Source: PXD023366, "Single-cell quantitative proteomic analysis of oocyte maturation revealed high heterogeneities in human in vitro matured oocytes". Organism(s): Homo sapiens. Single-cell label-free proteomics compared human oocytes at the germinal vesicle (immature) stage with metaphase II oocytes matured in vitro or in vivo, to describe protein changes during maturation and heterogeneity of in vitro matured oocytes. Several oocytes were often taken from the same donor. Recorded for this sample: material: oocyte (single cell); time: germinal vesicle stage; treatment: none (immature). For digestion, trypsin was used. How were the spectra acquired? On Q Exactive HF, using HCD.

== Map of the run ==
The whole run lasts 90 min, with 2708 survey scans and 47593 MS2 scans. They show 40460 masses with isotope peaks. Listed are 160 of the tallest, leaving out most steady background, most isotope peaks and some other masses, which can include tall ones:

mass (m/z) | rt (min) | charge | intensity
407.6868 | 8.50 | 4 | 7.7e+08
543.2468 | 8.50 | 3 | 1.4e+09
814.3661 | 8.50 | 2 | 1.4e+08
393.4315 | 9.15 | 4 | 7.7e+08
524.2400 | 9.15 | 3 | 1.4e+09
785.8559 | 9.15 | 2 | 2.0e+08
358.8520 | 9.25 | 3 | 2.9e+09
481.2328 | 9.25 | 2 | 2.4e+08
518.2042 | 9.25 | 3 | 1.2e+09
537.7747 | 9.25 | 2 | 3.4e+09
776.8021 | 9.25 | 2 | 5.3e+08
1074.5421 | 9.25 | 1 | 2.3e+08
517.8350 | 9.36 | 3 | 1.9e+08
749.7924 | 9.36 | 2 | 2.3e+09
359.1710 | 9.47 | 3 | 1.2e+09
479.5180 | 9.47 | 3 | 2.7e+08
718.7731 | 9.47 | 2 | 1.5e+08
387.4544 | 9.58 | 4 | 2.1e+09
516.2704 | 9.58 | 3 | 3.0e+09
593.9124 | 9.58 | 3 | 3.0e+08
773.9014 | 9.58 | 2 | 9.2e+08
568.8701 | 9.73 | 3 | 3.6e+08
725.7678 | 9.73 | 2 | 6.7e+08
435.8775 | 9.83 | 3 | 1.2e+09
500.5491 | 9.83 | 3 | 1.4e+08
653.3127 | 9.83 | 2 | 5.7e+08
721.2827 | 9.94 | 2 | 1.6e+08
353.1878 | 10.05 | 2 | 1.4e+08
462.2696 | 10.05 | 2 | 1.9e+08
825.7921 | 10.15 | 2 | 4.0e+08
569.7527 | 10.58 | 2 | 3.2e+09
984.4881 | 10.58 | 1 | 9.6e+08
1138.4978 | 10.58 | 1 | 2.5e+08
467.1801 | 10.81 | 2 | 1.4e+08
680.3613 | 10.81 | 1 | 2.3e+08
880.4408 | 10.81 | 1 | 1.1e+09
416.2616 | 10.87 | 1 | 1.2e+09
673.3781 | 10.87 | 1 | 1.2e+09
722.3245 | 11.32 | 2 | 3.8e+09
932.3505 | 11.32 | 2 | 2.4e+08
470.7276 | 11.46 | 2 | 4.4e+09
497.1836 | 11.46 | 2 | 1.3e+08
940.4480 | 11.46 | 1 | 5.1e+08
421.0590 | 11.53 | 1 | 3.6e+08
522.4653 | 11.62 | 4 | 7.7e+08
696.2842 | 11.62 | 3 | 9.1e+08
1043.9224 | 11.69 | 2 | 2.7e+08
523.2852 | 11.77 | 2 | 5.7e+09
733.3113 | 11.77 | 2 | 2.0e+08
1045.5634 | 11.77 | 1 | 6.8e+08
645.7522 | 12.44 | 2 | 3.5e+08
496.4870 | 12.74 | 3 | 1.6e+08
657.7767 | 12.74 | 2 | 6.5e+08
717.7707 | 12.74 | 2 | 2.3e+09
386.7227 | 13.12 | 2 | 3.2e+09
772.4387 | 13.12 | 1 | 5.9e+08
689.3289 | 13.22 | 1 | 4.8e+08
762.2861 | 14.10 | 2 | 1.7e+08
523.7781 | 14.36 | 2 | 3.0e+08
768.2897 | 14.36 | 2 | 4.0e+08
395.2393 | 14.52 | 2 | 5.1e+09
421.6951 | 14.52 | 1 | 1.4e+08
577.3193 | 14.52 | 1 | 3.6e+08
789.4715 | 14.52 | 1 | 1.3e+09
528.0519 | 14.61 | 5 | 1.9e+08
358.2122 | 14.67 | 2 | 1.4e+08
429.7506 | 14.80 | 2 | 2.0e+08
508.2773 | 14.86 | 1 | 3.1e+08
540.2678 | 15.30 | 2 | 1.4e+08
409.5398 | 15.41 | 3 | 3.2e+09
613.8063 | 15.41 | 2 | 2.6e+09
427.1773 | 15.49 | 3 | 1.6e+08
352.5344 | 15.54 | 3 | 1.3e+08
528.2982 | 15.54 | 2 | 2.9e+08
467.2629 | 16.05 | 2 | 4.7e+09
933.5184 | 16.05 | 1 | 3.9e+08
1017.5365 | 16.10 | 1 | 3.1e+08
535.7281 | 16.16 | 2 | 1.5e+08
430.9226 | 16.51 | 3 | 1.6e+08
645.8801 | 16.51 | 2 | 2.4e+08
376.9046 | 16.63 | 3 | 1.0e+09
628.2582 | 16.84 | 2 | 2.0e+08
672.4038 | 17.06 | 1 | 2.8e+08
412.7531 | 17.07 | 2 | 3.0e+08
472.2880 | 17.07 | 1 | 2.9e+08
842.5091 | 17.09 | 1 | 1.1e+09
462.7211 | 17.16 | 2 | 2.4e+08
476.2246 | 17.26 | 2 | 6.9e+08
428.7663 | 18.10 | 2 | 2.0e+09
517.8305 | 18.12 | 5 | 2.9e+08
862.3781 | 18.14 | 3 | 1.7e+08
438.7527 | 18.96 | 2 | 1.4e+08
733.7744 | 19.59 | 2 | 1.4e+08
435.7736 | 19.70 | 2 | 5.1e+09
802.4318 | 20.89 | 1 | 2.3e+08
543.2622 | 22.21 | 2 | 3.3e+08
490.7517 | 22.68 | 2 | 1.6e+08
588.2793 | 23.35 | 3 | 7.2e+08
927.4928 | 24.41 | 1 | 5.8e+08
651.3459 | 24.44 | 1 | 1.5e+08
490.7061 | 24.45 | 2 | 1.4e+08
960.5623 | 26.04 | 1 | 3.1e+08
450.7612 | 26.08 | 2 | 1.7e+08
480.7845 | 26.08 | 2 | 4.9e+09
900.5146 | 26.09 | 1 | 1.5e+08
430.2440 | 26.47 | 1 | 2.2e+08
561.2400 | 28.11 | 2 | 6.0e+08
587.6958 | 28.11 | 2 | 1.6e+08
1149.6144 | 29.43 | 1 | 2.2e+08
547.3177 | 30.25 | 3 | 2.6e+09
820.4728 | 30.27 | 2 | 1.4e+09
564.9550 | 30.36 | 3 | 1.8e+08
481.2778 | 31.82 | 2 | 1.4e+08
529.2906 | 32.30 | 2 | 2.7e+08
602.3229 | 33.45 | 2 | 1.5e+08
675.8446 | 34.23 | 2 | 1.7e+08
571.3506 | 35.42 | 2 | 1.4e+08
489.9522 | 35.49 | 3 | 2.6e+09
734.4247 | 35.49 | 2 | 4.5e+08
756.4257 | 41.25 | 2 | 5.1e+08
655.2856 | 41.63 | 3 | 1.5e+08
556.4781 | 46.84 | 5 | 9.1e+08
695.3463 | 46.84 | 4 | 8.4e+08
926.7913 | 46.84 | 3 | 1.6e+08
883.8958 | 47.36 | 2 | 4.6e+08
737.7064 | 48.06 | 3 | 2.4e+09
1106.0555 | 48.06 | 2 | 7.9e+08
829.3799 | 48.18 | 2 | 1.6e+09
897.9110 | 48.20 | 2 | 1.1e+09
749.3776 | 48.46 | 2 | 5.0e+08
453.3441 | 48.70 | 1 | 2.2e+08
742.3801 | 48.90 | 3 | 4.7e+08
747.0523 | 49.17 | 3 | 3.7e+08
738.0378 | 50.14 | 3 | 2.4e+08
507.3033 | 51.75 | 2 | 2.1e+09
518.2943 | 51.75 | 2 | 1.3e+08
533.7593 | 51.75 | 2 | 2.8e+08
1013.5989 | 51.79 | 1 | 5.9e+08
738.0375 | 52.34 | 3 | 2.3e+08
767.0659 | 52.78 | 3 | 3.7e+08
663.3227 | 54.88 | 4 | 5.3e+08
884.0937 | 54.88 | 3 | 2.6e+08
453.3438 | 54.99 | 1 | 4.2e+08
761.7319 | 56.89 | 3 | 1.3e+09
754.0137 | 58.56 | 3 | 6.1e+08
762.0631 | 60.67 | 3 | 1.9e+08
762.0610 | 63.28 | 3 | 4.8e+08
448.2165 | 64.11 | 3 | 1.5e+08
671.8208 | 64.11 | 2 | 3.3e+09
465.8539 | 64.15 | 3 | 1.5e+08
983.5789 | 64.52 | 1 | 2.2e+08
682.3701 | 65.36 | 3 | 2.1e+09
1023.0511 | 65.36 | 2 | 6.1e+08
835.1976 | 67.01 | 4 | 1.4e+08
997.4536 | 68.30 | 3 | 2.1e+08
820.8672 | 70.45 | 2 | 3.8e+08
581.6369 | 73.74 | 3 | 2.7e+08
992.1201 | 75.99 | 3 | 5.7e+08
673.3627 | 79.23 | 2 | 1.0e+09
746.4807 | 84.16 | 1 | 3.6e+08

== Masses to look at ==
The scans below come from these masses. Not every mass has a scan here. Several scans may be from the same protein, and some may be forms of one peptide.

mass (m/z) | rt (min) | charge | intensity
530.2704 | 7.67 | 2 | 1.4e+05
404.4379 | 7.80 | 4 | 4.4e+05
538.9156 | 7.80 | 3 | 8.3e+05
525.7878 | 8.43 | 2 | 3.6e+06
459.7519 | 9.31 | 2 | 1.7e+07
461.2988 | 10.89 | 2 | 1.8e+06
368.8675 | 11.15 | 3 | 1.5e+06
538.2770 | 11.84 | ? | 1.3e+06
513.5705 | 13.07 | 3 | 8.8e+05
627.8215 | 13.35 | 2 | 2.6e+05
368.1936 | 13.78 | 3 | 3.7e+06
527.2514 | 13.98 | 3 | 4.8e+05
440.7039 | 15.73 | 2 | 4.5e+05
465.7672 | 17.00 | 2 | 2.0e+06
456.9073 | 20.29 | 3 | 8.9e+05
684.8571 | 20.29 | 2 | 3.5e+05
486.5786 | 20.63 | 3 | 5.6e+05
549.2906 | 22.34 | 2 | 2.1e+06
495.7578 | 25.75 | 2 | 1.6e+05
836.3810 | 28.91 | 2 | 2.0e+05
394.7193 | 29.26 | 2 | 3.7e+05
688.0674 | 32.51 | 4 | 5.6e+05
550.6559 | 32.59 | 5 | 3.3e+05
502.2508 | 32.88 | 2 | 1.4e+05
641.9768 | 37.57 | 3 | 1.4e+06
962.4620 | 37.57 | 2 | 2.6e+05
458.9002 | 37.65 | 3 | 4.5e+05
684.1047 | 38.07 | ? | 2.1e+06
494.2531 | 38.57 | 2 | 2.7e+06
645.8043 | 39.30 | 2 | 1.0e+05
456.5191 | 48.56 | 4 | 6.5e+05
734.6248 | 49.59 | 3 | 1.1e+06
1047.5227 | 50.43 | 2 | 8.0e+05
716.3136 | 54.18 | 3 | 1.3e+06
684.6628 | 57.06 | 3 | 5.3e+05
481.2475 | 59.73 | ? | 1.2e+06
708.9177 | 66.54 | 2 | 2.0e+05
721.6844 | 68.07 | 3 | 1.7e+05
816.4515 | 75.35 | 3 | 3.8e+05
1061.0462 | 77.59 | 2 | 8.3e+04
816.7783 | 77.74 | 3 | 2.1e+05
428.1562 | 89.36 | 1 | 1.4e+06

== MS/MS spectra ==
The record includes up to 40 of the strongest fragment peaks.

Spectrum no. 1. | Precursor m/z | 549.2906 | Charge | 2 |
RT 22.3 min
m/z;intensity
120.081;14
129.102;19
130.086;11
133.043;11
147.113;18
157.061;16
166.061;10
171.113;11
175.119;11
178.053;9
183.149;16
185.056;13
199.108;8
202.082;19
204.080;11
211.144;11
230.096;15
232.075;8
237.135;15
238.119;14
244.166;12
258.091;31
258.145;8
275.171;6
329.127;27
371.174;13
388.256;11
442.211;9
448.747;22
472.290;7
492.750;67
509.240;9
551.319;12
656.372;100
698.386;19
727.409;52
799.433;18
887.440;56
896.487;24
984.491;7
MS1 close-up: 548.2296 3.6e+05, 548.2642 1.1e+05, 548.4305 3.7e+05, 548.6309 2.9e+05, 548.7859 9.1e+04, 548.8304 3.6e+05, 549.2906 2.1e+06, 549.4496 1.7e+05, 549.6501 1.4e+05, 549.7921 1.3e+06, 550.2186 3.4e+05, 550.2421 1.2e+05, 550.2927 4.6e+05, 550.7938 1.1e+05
Likeliest peptide: LPC[Carbamidomethyl]APSPISR - probable, 95%
From: Zona pellucida sperm-binding protein 4 (ZP4, Q12836)
Assignments: 133.043 imm. C(cam), 175.119 y1, 183.149 a2, 204.080 internal-C[Carbamidomethyl]A-CO, 211.144 b2, 230.096 internal-PC[Carbamidomethyl]-CO, 232.075 internal-C[Carbamidomethyl]A, 258.091 internal-PC[Carbamidomethyl], 329.127 internal-PC[Carbamidomethyl]A, 371.174 b3, 442.211 b4, 472.290 y4, 492.750 y9++, 656.372 y6, 727.409 y7, 887.440 y8, 984.491 y9
Likely interfering peptide: SNPTFYLQK (2+, m/z 549.28): 147.113 y1, 202.082 b2, 275.171 y2, 388.256 y3, 551.319 y4, 698.386 y5, 799.433 y6, 896.487 y7

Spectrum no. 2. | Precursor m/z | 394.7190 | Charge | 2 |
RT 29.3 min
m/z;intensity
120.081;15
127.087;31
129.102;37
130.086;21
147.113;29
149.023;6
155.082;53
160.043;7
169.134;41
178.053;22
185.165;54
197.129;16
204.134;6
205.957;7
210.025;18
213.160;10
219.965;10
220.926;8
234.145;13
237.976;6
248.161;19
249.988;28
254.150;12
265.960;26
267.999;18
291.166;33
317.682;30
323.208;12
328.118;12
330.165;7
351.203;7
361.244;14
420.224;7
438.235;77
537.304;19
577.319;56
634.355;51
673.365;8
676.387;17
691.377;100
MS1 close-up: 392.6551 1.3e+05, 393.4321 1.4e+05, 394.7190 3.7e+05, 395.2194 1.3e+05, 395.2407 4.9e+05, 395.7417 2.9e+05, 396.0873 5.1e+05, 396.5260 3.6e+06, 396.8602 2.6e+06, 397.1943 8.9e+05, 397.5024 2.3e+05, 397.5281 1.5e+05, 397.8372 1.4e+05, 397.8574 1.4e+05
Likeliest peptide: PGPVFGSK - secure, 99%
From: Vesicular integral-membrane protein VIP36 (LMAN2, Q12907)
Assignments: 120.081 imm. F, 127.087 a2, 129.102 y1-H2O, 130.086 y1-NH3, 147.113 y1, 155.082 b2, 169.134 internal-PV-CO, 197.129 internal-PV, 234.145 y2, 254.150 internal-GPV, 291.166 y3, 317.682 y6++, 323.208 a4, 351.203 b4, 420.224 y4-H2O, 438.235 y4, 537.304 y5, 634.355 y6, 673.365 y7-H2O, 691.377 y7

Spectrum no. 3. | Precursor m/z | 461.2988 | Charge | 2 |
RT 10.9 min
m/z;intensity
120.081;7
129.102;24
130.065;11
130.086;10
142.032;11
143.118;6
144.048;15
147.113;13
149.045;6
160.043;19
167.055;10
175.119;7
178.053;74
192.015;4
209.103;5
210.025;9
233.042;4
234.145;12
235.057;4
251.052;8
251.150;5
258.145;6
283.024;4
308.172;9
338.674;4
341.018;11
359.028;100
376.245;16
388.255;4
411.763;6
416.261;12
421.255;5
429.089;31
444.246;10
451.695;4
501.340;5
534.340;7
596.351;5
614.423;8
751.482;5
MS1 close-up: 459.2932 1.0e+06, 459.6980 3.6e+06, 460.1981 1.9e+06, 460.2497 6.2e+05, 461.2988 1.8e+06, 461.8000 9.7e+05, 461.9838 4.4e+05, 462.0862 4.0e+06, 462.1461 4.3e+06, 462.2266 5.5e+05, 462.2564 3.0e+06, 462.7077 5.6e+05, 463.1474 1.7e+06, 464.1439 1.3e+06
Likeliest peptide: VAHLLLQK - secure, 99%
From: Poly(A)-specific ribonuclease PNLDC1 (PNLDC1, Q8NA58)
Assignments: 129.102 y1-H2O, 130.086 y1-NH3, 143.118 a2, 147.113 y1, 258.145 y2-NH3, 308.172 b3, 376.245 y6++, 388.255 y3, 411.763 y7++, 421.255 b4, 501.340 y4, 534.340 b5, 614.423 y5, 751.482 y6

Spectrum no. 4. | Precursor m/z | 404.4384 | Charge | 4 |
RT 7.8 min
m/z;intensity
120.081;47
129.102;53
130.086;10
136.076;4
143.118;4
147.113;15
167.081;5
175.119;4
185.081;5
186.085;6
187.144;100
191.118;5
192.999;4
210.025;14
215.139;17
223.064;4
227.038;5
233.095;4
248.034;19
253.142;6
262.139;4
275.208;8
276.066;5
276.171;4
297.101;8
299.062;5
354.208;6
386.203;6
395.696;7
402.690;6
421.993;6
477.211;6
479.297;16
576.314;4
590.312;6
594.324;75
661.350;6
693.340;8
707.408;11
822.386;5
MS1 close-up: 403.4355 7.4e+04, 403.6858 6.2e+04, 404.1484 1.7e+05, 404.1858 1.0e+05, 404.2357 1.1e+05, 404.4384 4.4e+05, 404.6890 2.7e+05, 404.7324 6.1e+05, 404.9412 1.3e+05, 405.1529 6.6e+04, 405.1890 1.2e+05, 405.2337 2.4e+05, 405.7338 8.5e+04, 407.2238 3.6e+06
Likeliest peptide: FKEGAEMESSKEDK - probable, 90%
From: Nucleotide exchange factor SIL1 (SIL1, Q9H173)
Assignments: 120.081 imm. F, 129.102 y1-H2O, 130.086 y1-NH3, 147.113 y1, 262.139 y2, 276.171 b2, 402.690 y7-H2O++, 477.211 y8++, 693.340 y6, 822.386 y7

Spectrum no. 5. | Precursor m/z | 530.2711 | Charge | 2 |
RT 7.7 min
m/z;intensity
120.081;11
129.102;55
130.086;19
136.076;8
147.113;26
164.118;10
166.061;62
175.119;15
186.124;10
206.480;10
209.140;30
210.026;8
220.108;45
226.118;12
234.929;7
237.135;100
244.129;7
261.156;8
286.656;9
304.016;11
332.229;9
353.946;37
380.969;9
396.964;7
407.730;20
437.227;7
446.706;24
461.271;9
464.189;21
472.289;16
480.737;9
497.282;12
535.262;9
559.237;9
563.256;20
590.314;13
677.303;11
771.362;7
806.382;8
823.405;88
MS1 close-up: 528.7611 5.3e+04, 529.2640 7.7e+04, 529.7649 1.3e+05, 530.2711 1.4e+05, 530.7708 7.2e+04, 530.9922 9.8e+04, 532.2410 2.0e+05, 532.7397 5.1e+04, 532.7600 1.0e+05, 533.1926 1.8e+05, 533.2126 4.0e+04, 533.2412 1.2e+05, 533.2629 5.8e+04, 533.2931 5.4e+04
Likeliest peptide: VHPNDHVNK - secure, 99%
From: Fumarate hydratase, mitochondrial (FH, P07954)
Assignments: 129.102 y1-H2O, 130.086 y1-NH3, 147.113 y1, 209.140 a2, 237.135 b2, 244.129 y2-NH3, 261.156 y2, 464.189 internal-HPND, 480.737 y8++, 497.282 y4, 535.262 a5, 563.256 b5, 677.303 internal-PNDHVN, 806.382 y7-NH3, 823.405 y7

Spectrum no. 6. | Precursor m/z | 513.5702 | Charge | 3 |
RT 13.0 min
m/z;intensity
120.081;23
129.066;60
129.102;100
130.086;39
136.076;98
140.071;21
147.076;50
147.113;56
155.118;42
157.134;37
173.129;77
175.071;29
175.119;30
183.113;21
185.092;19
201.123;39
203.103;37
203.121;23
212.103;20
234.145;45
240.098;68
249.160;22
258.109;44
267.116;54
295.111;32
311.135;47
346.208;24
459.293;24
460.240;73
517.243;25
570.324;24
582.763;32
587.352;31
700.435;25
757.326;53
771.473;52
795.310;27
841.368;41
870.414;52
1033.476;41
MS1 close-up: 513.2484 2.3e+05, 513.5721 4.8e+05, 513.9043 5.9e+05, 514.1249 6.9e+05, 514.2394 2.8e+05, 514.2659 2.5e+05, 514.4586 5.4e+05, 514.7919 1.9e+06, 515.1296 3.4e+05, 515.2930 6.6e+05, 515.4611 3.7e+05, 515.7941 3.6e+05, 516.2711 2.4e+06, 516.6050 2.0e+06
Likeliest peptide: SSTVMYIC[Carbamidomethyl]HPESK - secure, 99%
From: Endoplasmic reticulum lectin 1 (ERLEC1, Q96DZ1)
Assignments: 129.102 y1-H2O, 130.086 y1-NH3, 136.076 imm. Y, 147.076 a2, 147.113 y1, 175.071 b2, 234.145 y2, 258.109 b3-H2O, 460.240 y4, 517.243 y8++, 582.763 y9++, 757.326 y6, 870.414 y7, 1033.476 y8

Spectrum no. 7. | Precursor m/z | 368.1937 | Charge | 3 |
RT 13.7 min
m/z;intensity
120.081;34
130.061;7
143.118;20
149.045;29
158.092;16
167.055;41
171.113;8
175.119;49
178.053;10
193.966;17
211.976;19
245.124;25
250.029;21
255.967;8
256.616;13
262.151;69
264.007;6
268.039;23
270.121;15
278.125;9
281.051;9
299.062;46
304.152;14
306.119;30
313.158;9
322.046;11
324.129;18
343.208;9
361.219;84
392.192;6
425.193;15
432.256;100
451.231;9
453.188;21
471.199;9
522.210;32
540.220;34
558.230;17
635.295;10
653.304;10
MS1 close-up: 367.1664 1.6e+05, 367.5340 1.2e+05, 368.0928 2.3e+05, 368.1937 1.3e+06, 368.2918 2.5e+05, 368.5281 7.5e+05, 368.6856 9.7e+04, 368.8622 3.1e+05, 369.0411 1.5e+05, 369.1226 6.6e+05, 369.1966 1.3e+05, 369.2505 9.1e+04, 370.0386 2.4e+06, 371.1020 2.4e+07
Likeliest peptide: EGHFSIAVSR - secure, 99%
From: Zona pellucida sperm-binding protein 4 (ZP4, Q12836)
Assignments: 120.081 imm. F, 143.118 internal-AV-CO, 158.092 y1-NH3, 171.113 internal-AV, 175.119 y1, 245.124 y2-NH3, 262.151 y2, 306.119 b3-H2O, 324.129 b3, 343.208 y3-H2O, 361.219 y3, 432.256 y4, 453.188 b4-H2O, 471.199 b4, 540.220 b5-H2O, 558.230 b5, 653.304 b6-H2O

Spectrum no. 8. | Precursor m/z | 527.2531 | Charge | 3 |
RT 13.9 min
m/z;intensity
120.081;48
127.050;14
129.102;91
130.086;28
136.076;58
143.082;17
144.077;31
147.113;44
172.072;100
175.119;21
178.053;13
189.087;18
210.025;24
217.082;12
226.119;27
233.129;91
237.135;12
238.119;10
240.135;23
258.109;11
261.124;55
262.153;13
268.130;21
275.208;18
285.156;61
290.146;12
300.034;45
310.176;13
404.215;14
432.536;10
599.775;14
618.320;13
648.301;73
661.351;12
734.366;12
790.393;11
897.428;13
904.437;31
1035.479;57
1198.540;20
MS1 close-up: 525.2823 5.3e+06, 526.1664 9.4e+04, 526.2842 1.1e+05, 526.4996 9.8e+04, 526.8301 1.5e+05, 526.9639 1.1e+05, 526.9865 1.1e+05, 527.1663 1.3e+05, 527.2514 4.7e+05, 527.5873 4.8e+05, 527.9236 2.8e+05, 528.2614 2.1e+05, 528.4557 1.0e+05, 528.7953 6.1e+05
Likeliest peptide: NGIPYMNEEQEKK - secure, 99%
From: Poly(A)-specific ribonuclease PNLDC1 (PNLDC1, Q8NA58)
Assignments: 129.102 y1-H2O, 130.086 y1-NH3, 136.076 imm. Y, 144.077 a2, 147.113 y1, 172.072 b2, 233.129 internal-PY-CO, 258.109 internal-EQ, 261.124 internal-PY, 268.130 b3-NH3, 275.208 y2, 285.156 b3, 432.536 y10+++, 599.775 y9++, 648.301 y10++, 661.351 y5, 790.393 y6, 904.437 y7, 1035.479 y8, 1198.540 y9

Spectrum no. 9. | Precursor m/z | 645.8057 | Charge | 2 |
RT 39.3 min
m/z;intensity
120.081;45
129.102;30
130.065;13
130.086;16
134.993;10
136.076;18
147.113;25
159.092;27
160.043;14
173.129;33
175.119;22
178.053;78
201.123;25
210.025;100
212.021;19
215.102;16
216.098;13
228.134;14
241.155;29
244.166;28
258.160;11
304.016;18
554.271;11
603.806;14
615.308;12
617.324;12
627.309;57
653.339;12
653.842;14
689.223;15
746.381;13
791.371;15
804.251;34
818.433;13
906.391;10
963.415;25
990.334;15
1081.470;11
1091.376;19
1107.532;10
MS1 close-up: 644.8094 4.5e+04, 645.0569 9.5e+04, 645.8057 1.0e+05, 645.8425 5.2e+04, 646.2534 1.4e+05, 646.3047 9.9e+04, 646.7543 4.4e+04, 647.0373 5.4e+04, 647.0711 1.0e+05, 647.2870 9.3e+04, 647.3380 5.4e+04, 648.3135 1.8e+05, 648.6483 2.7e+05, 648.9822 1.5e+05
Likeliest peptide: VDLGDWEATER - probable, 90%
From: L-xylulose reductase (DCXR, Q7Z4W1)
Assignments: 159.092 imm. W, 175.119 y1, 215.102 b2, 791.371 y6, 906.391 y7, 963.415 y8

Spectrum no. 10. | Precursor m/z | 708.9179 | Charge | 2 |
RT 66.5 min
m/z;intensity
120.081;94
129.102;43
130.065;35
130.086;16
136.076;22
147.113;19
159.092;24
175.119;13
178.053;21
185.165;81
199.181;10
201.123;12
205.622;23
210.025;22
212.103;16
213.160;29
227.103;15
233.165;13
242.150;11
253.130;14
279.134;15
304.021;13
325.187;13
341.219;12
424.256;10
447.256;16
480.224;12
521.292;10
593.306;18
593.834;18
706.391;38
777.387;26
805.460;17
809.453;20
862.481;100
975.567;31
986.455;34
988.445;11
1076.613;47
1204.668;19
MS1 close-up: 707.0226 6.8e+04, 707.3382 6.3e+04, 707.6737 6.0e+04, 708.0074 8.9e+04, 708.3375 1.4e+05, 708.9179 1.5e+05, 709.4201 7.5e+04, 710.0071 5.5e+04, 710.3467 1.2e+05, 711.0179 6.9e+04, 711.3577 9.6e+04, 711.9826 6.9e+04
Likeliest peptide: VLQTLGVLLTTCR - secure, 99%
From: Nucleotide exchange factor SIL1 (SIL1, Q9H173)
Assignments: 175.119 y1, 185.165 a2, 213.160 b2, 242.150 internal-LQ, 341.219 b3, 424.256 b4-H2O, 480.224 y4, 593.306 y5, 593.834 y11-H2O++, 706.391 y6, 805.460 y7, 862.481 y8, 975.567 y9, 1076.613 y10, 1204.668 y11

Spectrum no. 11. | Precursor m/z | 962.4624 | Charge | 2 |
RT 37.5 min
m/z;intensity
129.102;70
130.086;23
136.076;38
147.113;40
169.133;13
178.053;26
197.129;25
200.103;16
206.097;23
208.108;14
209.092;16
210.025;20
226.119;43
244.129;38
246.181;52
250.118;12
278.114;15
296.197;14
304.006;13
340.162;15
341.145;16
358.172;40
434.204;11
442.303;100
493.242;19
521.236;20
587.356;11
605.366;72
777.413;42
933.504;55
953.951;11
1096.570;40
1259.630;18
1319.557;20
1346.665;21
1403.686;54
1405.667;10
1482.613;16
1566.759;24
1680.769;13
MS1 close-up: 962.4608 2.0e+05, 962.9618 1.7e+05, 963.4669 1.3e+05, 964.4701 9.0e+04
Likeliest peptide: DKNYGSYYGVGDYPVVK - secure, 99%
From: Zona pellucida sperm-binding protein 4 (ZP4, Q12836)
Assignments: 129.102 y1-H2O, 130.086 y1-NH3, 136.076 imm. Y, 147.113 y1, 169.133 internal-PV-CO, 197.129 internal-PV, 226.119 b2-H2O, 244.129 b2, 246.181 y2, 250.118 internal-NY-CO, 278.114 internal-NY, 296.197 internal-PVV, 340.162 b3-H2O, 341.145 b3-NH3, 358.172 b3, 442.303 y4, 493.242 a4, 521.236 b4, 605.366 y5, 777.413 y7, 933.504 y9, 953.951 precursor-NH3++, 1096.570 y10, 1259.630 y11, 1319.557 b12, 1346.665 y12, 1403.686 y13, 1482.613 b13, 1566.759 y14

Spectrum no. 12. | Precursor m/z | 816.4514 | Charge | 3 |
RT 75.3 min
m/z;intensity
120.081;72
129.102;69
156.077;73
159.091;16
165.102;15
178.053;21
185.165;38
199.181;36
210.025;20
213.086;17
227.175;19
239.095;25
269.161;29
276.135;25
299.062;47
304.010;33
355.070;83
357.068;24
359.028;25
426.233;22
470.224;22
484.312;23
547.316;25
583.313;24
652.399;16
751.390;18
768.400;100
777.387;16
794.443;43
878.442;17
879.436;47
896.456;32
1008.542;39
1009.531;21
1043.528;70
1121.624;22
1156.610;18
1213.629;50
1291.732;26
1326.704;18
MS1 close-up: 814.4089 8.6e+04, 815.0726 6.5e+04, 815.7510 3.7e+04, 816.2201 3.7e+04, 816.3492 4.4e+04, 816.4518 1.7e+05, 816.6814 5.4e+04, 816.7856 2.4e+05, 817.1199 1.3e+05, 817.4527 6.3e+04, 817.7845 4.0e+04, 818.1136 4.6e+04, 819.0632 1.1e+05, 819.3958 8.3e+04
Likeliest peptide: LIKEPAPDSGLLGLFQGQNSLLH - secure, 99%
From: Isochorismatase domain-containing protein 2 (ISOC2, Q96AB3)
Assignments: 120.081 imm. F, 156.077 y1, 199.181 a2, 213.086 internal-PD, 227.175 b2, 269.161 y2, 276.135 internal-FQ, 426.233 internal-KEPA, 470.224 internal-PDSGL, 484.312 b4, 583.313 y5, 652.399 b6, 768.400 y7, 878.442 y8-H2O, 879.436 y8-NH3, 896.456 y8, 1008.542 b10, 1043.528 y9, 1121.624 b11, 1156.610 y10, 1213.629 y11, 1291.732 b13, 1326.704 y12

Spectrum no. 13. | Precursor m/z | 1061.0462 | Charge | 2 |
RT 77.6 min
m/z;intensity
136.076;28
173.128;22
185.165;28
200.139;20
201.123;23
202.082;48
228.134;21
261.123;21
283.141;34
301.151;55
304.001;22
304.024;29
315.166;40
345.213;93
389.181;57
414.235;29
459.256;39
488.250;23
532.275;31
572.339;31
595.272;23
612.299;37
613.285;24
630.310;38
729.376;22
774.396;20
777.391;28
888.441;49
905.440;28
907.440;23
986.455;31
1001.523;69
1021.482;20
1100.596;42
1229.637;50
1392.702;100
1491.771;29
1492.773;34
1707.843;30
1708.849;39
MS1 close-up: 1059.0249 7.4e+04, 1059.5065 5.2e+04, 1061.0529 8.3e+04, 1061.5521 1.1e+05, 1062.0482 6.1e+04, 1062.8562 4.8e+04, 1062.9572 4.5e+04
Likeliest peptide: VSNLSEVYEVLNSDLNPTK - secure, 99%
From: Poly(A)-specific ribonuclease PNLDC1 (PNLDC1, Q8NA58)
Assignments: 136.076 imm. Y, 173.128 internal-LS-CO, 200.139 internal-NL-CO, 201.123 internal-LS, 202.082 internal-SN, 228.134 internal-NL, 283.141 b3-H2O, 301.151 b3, 315.166 internal-SNL, 345.213 y3, 414.235 b4, 459.256 y4, 572.339 y5, 612.299 b6-H2O, 613.285 b6-NH3, 630.310 b6, 729.376 b7, 774.396 y7, 888.441 y8, 1001.523 y9, 1021.482 b9, 1100.596 y10, 1229.637 y11, 1392.702 y12, 1491.771 y13, 1492.773 y13 13C, 1707.843 y15, 1708.849 y15 13C

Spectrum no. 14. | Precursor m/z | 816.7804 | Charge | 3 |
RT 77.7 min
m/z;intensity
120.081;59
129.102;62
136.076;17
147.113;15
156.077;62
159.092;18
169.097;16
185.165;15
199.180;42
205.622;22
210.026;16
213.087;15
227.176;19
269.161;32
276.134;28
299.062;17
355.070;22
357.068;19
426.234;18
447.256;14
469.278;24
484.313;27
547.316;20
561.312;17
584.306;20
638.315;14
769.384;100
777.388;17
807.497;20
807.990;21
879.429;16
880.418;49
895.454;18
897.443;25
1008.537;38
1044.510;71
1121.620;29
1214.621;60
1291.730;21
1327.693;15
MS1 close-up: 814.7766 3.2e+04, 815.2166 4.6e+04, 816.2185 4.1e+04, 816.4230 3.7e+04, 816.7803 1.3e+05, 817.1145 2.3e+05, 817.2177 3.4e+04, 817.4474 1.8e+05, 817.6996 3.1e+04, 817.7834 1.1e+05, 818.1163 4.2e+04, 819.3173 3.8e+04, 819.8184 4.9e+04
Compared with scan 12, the neutral mass is about 0.99 Da heavier. The peaks in common include that scan's b2, b4, b10, b11, b13, y1 and y2. Moved by the same mass: that scan's y5 to 584.306, y7 to 769.384, y8 to 897.443, y9 to 1044.510, y11 to 1214.621.
Likeliest peptide: LIKEPAPDSGLLGLFQGQN[Deamidated]SLLH - secure, 98%
From: Isochorismatase domain-containing protein 2 (ISOC2, Q96AB3)
Assignments: 120.081 imm. F, 156.077 y1, 169.097 internal-PA, 199.180 a2, 213.087 internal-PD, 227.176 b2, 269.161 y2, 276.134 internal-FQ, 426.234 internal-KEPA, 469.278 y4, 484.313 b4, 561.312 b11++, 584.306 y5, 769.384 y7, 879.429 y8-H2O, 880.418 y8-NH3, 897.443 y8, 1008.537 b10, 1044.510 y9, 1121.620 b11, 1214.621 y11, 1291.730 b13, 1327.693 y12

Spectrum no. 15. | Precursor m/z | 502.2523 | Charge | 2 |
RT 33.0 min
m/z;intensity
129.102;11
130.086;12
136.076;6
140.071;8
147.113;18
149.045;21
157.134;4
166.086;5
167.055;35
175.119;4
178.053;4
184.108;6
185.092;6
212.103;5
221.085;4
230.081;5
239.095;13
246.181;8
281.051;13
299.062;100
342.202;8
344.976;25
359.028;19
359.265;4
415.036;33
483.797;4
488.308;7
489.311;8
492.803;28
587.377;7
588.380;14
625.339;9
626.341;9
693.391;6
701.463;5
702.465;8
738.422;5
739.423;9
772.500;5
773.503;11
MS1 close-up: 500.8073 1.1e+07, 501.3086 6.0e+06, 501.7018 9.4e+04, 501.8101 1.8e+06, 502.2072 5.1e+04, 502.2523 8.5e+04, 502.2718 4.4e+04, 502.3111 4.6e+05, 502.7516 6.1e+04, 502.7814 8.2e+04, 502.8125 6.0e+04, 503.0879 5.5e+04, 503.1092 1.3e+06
Likeliest peptide: YM[Oxidation]LELYR - probable, 90%
From: Bone morphogenetic protein 15 (BMP15, O95972)
Assignments: 136.076 imm. Y, 175.119 y1, 693.391 y5

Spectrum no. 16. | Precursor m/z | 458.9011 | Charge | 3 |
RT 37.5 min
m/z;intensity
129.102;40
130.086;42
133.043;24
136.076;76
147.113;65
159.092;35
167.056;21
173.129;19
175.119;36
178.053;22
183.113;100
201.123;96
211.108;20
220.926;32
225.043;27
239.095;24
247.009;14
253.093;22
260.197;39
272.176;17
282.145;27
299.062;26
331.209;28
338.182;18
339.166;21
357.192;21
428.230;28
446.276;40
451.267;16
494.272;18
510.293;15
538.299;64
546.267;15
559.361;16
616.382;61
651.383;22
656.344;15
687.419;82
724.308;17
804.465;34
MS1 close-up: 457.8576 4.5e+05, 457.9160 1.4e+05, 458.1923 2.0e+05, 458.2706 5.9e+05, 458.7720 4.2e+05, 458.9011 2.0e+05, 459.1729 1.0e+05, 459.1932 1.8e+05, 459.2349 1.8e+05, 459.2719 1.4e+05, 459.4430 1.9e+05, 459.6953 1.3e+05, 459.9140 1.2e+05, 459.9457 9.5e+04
Likeliest peptide: DHPTLC[Carbamidomethyl]ISLYR - secure, 99%
From: Poly(A)-specific ribonuclease PNLDC1 (PNLDC1, Q8NA58)
Assignments: 133.043 imm. C(cam), 136.076 imm. Y, 175.119 y1, 253.093 b2, 338.182 y2, 451.267 y3, 538.299 y4, 546.267 b5-H2O, 651.383 y5, 724.308 b6

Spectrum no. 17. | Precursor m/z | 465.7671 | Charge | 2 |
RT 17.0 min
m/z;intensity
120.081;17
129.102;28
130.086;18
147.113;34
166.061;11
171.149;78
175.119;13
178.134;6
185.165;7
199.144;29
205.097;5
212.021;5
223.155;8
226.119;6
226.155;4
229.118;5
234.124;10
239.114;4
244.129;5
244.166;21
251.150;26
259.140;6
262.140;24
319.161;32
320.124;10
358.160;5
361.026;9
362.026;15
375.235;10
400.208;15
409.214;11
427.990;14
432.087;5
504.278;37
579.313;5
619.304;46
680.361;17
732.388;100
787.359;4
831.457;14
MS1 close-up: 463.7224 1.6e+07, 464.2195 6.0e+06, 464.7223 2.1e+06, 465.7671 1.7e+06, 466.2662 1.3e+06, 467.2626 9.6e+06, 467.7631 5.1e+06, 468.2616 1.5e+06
Likeliest peptide: VVIDEVTR - secure, 99%
From: Poly(A)-specific ribonuclease PNLDC1 (PNLDC1, Q8NA58)
Assignments: 171.149 a2, 175.119 y1, 199.144 b2, 229.118 internal-ID, 244.129 y4-NH3++, 259.140 y2-NH3, 358.160 internal-IDE, 375.235 y3, 504.278 y4, 619.304 y5, 732.388 y6, 831.457 y7

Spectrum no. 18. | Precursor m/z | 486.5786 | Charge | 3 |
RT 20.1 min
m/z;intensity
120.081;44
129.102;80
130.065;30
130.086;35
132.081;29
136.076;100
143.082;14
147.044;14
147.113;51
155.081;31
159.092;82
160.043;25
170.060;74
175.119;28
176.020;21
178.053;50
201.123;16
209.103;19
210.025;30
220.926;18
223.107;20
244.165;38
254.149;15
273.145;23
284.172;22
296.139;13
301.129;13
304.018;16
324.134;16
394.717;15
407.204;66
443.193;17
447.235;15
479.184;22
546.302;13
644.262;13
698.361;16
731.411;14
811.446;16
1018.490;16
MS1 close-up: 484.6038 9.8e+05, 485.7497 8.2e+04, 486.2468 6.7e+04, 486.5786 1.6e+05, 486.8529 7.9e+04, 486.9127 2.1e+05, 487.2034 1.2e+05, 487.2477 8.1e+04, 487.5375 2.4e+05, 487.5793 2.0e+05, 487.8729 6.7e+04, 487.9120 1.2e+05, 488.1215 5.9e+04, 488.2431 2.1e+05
Likeliest peptide: WPGVSEQQVYHK - probable, 90%
From: Poly(A)-specific ribonuclease PNLDC1 (PNLDC1, Q8NA58)
Assignments: 129.102 y1-H2O, 130.086 y1-NH3, 136.076 imm. Y, 147.113 y1, 159.092 imm. W, 254.149 internal-PGV, 284.172 y2, 447.235 y3, 546.302 y4, 1018.490 y8

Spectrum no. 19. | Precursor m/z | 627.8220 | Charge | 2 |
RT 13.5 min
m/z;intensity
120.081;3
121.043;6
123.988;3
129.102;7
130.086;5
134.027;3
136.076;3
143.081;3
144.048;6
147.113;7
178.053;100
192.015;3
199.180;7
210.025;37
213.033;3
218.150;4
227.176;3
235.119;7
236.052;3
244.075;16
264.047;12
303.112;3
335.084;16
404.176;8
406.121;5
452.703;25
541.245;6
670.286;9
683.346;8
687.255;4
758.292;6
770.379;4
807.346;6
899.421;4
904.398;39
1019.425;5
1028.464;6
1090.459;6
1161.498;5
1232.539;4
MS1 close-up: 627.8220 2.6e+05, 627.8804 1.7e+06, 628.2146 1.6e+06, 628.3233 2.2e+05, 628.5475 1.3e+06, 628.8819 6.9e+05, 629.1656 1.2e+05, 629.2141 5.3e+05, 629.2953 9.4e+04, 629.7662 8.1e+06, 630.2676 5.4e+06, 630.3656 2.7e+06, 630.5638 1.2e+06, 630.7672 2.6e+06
Likeliest peptide: LLEESPGEQPR - favoured, 70%
From: Bone morphogenetic protein 15 (BMP15, O95972), if the peptide is right
Assignments: 199.180 a2, 227.176 b2, 683.346 y6, 770.379 y7, 899.421 y8, 1028.464 y9

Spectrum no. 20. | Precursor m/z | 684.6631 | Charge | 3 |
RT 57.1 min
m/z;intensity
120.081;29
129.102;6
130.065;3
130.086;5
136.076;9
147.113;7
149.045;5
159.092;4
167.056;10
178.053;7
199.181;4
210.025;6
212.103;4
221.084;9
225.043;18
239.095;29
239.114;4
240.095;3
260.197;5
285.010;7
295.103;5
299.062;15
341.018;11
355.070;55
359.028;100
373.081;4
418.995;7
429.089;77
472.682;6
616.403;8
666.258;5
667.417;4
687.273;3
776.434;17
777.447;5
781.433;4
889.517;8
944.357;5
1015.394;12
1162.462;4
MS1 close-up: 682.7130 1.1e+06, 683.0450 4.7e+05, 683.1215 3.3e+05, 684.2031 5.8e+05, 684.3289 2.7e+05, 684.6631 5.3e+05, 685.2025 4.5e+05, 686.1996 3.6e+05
Likeliest peptide: C[Carbamidomethyl]PHEAAYDAFLC[Carbamidomethyl]GSVLLK with an M+1 precursor - probable, 90%
From: Poly(A)-specific ribonuclease PNLDC1 (PNLDC1, Q8NA58)
Assignments: 120.081 imm. F, 129.102 y1-H2O, 130.086 y1-NH3, 136.076 imm. Y, 147.113 y1, 260.197 y2, 472.682 b8++, 616.403 y6, 776.434 y7, 889.517 y8, 944.357 b8, 1015.394 b9, 1162.462 b10

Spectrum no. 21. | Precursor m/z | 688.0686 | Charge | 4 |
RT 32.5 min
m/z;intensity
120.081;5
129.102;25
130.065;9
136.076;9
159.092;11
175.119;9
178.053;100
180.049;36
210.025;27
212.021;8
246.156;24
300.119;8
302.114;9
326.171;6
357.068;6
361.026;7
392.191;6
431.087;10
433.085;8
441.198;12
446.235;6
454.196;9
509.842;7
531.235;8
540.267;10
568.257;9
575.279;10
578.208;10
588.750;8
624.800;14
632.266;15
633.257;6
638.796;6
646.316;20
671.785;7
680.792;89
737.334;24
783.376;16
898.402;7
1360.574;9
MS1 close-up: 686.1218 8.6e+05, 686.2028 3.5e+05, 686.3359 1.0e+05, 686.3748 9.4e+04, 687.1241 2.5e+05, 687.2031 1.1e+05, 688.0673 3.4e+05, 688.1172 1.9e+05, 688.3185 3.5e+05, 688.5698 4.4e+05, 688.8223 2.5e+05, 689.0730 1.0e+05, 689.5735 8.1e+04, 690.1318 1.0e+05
Likeliest peptide: MDKEETKDWILPSDYDHAEAEAR - secure, 99%
From: Calumenin (CALU, O43852)
Assignments: 136.076 imm. Y, 159.092 imm. W, 175.119 y1, 246.156 y2, 300.119 internal-PSD, 302.114 internal-DW, 392.191 y7++, 446.235 y4, 454.196 y12+++, 531.235 y9++, 575.279 y5, 578.208 internal-PSDYD, 588.750 y10++, 632.266 y11++, 633.257 b5, 638.796 b10++, 646.316 y6, 671.785 y12-H2O++, 680.792 y12++, 737.334 y13++, 783.376 y7, 898.402 y8, 1360.574 y12

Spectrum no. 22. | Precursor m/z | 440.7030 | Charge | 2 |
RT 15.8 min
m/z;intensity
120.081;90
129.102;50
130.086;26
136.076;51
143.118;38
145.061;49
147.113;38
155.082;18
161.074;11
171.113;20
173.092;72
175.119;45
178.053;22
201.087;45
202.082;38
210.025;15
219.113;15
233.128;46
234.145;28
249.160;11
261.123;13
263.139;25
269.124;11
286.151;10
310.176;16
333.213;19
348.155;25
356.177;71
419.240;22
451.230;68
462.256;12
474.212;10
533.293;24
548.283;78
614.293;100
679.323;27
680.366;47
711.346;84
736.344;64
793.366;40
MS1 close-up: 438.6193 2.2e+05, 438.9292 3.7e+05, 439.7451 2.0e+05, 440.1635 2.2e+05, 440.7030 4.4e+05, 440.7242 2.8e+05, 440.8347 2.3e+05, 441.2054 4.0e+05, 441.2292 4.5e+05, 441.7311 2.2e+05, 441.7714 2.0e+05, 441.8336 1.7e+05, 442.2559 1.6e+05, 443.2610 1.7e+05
Likeliest peptide: SGGMERPF - secure, 99%
From: Neutral alpha-glucosidase AB (GANAB, Q14697)
Assignments: 120.081 imm. F, 145.061 b2, 202.082 b3, 263.139 y2, 419.240 y3, 474.212 internal-GMER, 548.283 y4, 679.323 y5, 736.344 y6, 793.366 y7

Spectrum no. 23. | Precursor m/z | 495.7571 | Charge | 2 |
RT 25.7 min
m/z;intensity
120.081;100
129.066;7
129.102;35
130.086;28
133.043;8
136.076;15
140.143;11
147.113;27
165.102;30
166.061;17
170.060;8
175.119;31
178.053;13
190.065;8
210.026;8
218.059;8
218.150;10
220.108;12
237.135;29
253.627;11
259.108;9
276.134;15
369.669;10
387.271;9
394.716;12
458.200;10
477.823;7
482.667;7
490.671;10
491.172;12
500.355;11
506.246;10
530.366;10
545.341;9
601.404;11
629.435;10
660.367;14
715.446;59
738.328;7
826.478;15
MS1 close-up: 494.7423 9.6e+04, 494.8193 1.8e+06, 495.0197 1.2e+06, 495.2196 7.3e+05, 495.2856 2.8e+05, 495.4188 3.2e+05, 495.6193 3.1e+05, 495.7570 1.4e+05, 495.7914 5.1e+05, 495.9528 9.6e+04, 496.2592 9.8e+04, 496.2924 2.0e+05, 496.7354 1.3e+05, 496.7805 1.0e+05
Likeliest peptide: NCIDITGVR - favoured, 75%
From: Vesicular integral-membrane protein VIP36 (LMAN2, Q12907), if the peptide is right
Assignments: 175.119 y1, 190.065 a2, 218.059 b2, 545.341 y5, 660.367 y6

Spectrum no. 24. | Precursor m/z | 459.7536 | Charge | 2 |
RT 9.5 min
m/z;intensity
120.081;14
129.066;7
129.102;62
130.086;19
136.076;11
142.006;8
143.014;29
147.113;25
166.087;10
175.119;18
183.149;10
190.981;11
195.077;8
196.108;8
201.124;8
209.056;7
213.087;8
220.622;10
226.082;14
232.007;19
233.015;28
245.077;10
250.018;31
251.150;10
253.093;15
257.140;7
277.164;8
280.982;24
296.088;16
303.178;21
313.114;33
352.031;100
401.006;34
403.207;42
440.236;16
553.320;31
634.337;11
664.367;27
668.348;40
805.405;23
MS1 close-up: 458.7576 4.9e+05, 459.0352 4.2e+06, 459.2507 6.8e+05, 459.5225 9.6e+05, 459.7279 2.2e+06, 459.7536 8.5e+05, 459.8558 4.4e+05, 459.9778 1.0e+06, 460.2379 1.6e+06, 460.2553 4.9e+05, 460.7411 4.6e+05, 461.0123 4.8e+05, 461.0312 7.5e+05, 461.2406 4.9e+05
Likeliest peptide: IHDLHQR - probable, 90%
From: Epoxide hydrolase 1 (EPHX1, P07099)
Assignments: 175.119 y1, 251.150 b2, 277.164 y4++, 303.178 y2, 403.207 y6++, 440.236 y3, 553.320 y4, 668.348 y5, 805.405 y6

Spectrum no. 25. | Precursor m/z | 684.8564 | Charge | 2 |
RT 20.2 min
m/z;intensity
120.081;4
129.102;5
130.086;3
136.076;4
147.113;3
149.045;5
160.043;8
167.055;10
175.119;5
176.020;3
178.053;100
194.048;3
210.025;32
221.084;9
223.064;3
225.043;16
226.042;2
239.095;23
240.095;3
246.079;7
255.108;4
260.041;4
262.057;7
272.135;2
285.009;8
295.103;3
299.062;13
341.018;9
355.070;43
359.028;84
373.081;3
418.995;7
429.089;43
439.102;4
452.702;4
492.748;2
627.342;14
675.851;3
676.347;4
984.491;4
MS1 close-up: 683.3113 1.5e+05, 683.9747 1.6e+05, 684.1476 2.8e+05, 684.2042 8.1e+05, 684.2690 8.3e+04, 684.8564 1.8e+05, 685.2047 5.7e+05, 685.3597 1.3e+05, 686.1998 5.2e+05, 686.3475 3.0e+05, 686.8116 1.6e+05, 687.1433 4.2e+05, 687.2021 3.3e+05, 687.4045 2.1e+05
Compared with scan 1, this peptide measures about 271.13 Da heavier. The peaks in common include that scan's y1, y9 and y9++.
Likeliest peptide: DRLPC[Carbamidomethyl]APSPISR - probable, 90%
From: Zona pellucida sperm-binding protein 4 (ZP4, Q12836)
Assignments: 175.119 y1, 255.108 b2-NH3, 272.135 b2, 492.748 y9++, 627.342 y11++, 675.851 precursor-H2O++, 676.347 precursor-NH3++, 984.491 y9

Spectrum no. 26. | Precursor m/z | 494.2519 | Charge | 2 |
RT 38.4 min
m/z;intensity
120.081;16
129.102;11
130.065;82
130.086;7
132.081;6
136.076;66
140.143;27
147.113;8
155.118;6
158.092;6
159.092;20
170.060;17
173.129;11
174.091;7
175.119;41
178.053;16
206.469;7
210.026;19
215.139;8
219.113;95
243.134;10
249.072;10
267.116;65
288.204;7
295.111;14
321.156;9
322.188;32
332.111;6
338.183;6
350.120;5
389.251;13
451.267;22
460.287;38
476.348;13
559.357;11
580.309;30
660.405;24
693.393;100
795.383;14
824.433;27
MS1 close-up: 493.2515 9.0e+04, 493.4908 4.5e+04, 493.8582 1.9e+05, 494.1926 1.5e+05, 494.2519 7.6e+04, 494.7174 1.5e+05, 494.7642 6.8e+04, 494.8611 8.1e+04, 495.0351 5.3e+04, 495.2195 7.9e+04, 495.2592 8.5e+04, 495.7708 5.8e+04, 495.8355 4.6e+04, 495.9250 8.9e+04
Likeliest peptide: YMLELYR - secure, 99%
From: Bone morphogenetic protein 15 (BMP15, O95972)
Assignments: 136.076 imm. Y, 158.092 y1-NH3, 175.119 y1, 215.139 internal-LE-CO, 243.134 internal-LE, 267.116 a2, 295.111 b2, 321.156 y2-NH3, 338.183 y2, 451.267 y3, 580.309 y4, 693.393 y5, 824.433 y6

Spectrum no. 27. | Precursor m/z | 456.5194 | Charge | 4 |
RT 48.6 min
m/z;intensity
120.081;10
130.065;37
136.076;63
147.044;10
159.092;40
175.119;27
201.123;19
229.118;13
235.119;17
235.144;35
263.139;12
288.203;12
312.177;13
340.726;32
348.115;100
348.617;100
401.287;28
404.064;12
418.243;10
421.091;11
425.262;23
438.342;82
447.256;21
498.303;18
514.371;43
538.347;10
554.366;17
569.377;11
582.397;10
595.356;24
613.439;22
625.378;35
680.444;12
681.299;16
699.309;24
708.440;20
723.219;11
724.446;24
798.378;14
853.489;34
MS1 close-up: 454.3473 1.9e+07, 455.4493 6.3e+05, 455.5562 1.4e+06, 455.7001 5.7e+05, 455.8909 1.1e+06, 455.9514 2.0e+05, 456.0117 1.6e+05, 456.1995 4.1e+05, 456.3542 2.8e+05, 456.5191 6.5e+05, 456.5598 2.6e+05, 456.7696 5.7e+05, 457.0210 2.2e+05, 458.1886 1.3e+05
Likeliest peptide: LLRDPIYVEVSILHR - secure, 99%
From: Zona pellucida sperm-binding protein 4 (ZP4, Q12836)
Assignments: 136.076 imm. Y, 175.119 y1, 312.177 y2, 418.243 y7-H2O++, 425.262 y3, 498.303 b4, 538.347 y4, 595.356 b5, 625.378 y5, 680.444 a6, 708.440 b6, 724.446 y6, 853.489 y7

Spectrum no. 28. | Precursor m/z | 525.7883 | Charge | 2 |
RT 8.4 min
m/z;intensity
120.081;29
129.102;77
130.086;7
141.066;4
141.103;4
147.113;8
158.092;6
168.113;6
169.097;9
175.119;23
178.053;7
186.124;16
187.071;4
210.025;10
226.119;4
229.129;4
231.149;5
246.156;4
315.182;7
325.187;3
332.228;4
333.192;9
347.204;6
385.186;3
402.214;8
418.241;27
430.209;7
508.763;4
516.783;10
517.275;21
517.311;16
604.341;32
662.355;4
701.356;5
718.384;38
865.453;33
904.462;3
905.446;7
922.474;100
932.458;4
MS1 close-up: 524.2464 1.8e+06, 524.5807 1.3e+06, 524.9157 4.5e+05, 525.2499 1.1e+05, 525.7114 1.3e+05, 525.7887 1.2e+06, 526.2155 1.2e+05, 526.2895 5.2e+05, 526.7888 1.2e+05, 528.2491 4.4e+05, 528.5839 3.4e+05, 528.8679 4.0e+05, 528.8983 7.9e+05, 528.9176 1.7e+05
Likeliest peptide: KGFNSVATAR - secure, 99%
From: Epoxide hydrolase 1 (EPHX1, P07099)
Assignments: 120.081 imm. F, 158.092 y1-NH3, 168.113 b2-H2O, 169.097 b2-NH3, 175.119 y1, 186.124 b2, 229.129 y2-NH3, 246.156 y2, 315.182 b3-H2O, 333.192 b3, 347.204 y3, 418.241 y4, 430.209 b4-NH3, 516.783 precursor-H2O++, 517.275 precursor-NH3++, 517.311 y5, 604.341 y6, 701.356 y7-NH3, 718.384 y7, 865.453 y8, 904.462 y9-H2O, 905.446 y9-NH3, 922.474 y9

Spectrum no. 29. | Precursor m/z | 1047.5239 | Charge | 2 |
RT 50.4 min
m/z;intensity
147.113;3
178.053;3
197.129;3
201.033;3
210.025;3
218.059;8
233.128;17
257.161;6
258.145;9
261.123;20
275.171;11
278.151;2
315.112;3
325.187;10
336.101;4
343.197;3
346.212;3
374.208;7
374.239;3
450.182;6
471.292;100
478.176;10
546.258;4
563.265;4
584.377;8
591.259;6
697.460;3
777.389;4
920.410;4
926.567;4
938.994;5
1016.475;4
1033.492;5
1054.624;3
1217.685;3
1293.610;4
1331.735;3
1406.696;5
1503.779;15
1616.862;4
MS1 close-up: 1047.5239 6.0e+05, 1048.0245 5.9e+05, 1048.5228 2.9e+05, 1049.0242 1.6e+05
Likeliest peptide: GC[Carbamidomethyl]PYIGDNYQTQLIPVQK - secure, 99%
From: Zona pellucida sperm-binding protein 4 (ZP4, Q12836)
Assignments: 147.113 y1, 197.129 internal-PV, 218.059 b2, 233.128 internal-PY-CO, 257.161 y2-H2O, 258.145 y2-NH3, 261.123 internal-PY, 275.171 y2, 315.112 b3, 325.187 internal-PVQ, 343.197 internal-TQL, 374.208 internal-PYI, 374.239 y3, 450.182 a4, 471.292 y4, 478.176 b4, 546.258 internal-PYIGD, 563.265 a5, 584.377 y5, 591.259 b5, 697.460 y6, 926.567 y8, 938.994 y16++, 1054.624 y9, 1217.685 y10, 1331.735 y11, 1503.779 y13, 1616.862 y14

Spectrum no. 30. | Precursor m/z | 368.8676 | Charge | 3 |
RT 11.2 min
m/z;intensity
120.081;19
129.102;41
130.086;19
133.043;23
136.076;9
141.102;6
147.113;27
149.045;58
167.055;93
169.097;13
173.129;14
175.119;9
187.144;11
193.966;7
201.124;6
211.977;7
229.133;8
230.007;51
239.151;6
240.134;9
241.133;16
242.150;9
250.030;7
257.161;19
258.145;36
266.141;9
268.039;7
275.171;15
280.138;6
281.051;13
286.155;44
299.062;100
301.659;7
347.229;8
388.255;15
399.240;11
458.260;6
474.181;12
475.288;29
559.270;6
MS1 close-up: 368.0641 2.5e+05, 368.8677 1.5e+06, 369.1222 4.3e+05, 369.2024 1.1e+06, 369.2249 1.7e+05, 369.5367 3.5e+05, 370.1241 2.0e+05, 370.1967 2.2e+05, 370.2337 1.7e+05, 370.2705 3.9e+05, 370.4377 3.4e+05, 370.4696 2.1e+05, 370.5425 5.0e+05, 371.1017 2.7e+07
Likeliest peptide: QAAC[Carbamidomethyl]KTGQIK - outside chance, 10%; else QAAC[Carbamidomethyl]KTGIQK - outside chance, 10%
From: Clathrin heavy chain 1 (CLTC, Q00610) (or a close relative), if the peptide is right
Assignments (first sequence): 129.102 y1-H2O, 130.086 y1-NH3, 133.043 imm. C(cam), 147.113 y1, 280.138 b5++, 388.255 y3, 559.270 b5

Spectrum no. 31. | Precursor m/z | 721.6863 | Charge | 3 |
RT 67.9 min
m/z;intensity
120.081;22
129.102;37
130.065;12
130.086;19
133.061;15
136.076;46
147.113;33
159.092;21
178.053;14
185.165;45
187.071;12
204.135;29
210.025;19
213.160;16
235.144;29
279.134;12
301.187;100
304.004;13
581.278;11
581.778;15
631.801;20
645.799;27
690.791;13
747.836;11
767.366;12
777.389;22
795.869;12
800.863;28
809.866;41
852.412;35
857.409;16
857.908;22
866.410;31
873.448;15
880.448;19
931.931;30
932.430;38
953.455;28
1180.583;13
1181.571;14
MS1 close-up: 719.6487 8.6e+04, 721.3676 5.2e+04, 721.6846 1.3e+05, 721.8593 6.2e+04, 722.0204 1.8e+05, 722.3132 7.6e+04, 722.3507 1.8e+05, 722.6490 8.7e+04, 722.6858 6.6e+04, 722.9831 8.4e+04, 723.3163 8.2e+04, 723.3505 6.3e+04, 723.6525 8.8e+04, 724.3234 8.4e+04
Likeliest peptide: SGLGELILPENEPGSSIMPGK plus a potassium ion in place of a proton (+37.956 Da), site not determined - uncertain, 40%
From: Fumarate hydratase, mitochondrial (FH, P07954), if the peptide is right
Assignments: 129.102 y1-H2O, 130.086 y1-NH3, 147.113 y1, 204.135 y2, 301.187 y3, 690.791 y13++, 873.448 y9, 953.455 y18++

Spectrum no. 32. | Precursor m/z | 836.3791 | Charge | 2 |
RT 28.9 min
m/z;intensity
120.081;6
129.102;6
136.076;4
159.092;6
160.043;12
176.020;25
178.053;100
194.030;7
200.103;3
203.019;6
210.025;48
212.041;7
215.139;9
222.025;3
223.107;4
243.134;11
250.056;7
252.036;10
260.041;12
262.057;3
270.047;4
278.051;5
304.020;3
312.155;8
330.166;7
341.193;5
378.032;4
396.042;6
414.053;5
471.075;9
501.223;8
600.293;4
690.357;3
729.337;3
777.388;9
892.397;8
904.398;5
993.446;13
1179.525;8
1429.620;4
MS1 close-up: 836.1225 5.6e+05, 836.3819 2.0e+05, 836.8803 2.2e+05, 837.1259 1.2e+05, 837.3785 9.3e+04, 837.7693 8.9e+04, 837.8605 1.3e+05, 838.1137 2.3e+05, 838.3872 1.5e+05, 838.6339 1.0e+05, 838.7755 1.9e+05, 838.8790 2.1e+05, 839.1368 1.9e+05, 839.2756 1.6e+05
Likeliest peptide: IESYWTYEVC[Carbamidomethyl]HGK - secure, 99%
From: Endoplasmic reticulum lectin 1 (ERLEC1, Q96DZ1)
Assignments: 129.102 y1-H2O, 136.076 imm. Y, 159.092 imm. W, 215.139 a2, 243.134 b2, 312.155 b3-H2O, 330.166 b3, 341.193 y3, 501.223 y4, 600.293 y5, 729.337 y6, 892.397 y7, 993.446 y8, 1179.525 y9, 1429.620 y11

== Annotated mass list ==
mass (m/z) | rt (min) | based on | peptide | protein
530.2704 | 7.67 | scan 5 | VHPNDHVNK | FH
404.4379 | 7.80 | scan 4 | FKEGAEMESSKEDK | SIL1
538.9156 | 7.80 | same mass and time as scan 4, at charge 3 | FKEGAEMESSKEDK | SIL1
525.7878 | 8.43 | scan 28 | KGFNSVATAR | EPHX1
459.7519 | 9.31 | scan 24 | IHDLHQR | EPHX1
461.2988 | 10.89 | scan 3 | VAHLLLQK | PNLDC1
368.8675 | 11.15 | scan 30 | QAAC[Carbamidomethyl]KTGQIK (only a guess) | CLTC (or a close relative), if the peptide is right
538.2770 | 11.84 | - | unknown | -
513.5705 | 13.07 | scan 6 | SSTVMYIC[Carbamidomethyl]HPESK | ERLEC1
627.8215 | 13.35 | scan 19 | LLEESPGEQPR (uncertain) | BMP15, if the peptide is right
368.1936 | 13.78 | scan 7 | EGHFSIAVSR | ZP4
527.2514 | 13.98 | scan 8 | NGIPYMNEEQEKK | PNLDC1
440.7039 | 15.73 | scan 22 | SGGMERPF | GANAB
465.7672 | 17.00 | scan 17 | VVIDEVTR | PNLDC1
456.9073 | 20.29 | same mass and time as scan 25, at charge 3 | DRLPC[Carbamidomethyl]APSPISR | ZP4
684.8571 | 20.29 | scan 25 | DRLPC[Carbamidomethyl]APSPISR | ZP4
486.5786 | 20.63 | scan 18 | WPGVSEQQVYHK | PNLDC1
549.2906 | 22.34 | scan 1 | LPC[Carbamidomethyl]APSPISR | ZP4
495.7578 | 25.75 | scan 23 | NCIDITGVR (uncertain) | LMAN2, if the peptide is right
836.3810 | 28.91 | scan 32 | IESYWTYEVC[Carbamidomethyl]HGK | ERLEC1
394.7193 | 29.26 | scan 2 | PGPVFGSK | LMAN2
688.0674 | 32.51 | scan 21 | MDKEETKDWILPSDYDHAEAEAR | CALU
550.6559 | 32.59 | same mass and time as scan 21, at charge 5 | MDKEETKDWILPSDYDHAEAEAR | CALU
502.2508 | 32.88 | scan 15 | YM[Oxidation]LELYR | BMP15
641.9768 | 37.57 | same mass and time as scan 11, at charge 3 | DKNYGSYYGVGDYPVVK | ZP4
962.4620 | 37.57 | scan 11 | DKNYGSYYGVGDYPVVK | ZP4
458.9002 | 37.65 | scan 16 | DHPTLC[Carbamidomethyl]ISLYR | PNLDC1
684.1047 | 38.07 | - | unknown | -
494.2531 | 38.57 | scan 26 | YMLELYR | BMP15
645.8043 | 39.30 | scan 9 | VDLGDWEATER | DCXR
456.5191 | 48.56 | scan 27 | LLRDPIYVEVSILHR | ZP4
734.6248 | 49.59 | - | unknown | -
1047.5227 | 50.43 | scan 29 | GC[Carbamidomethyl]PYIGDNYQTQLIPVQK | ZP4
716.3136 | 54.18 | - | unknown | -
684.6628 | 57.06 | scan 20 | C[Carbamidomethyl]PHEAAYDAFLC[Carbamidomethyl]GSVLLK with an M+1 precursor | PNLDC1
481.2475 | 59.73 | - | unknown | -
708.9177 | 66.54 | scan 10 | VLQTLGVLLTTCR | SIL1
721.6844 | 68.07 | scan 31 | SGLGELILPENEPGSSIMPGK and a potassium ion in place of a proton (+37.956 Da), position not fixed by the fragments (only a guess) | FH, if the peptide is right
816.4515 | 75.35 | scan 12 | LIKEPAPDSGLLGLFQGQNSLLH | ISOC2
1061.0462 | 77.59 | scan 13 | VSNLSEVYEVLNSDLNPTK | PNLDC1
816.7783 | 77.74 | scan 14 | LIKEPAPDSGLLGLFQGQN[Deamidated]SLLH | ISOC2
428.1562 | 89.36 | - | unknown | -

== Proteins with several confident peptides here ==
- Scans 1, 7, 11, 25, 27 and 29: 6 peptides of Zona pellucida sperm-binding protein 4 (ZP4, Q12836). These scans cover residues 150-161, 192-201, 324-355 and 387-404 of its 540 residues.
- Scans 3, 8, 13, 16, 17, 18 and 20: 7 peptides of Poly(A)-specific ribonuclease PNLDC1 (PNLDC1, Q8NA58). These scans cover residues 117-129, 152-159, 309-327, 347-372, 430-441 and 477-487 of its 520 residues.
- Scans 4 and 10: 2 peptides of Nucleotide exchange factor SIL1 (SIL1, Q9H173). These scans cover residues 138-151 and 397-409 of its 461 residues.
- Scans 6 and 32: 2 peptides of Endoplasmic reticulum lectin 1 (ERLEC1, Q96DZ1). These scans cover residues 117-129 and 208-220 of its 483 residues.
- Scans 24 and 28: 2 peptides of Epoxide hydrolase 1 (EPHX1, P07099). These scans cover residues 60-66 and 197-206 of its 455 residues.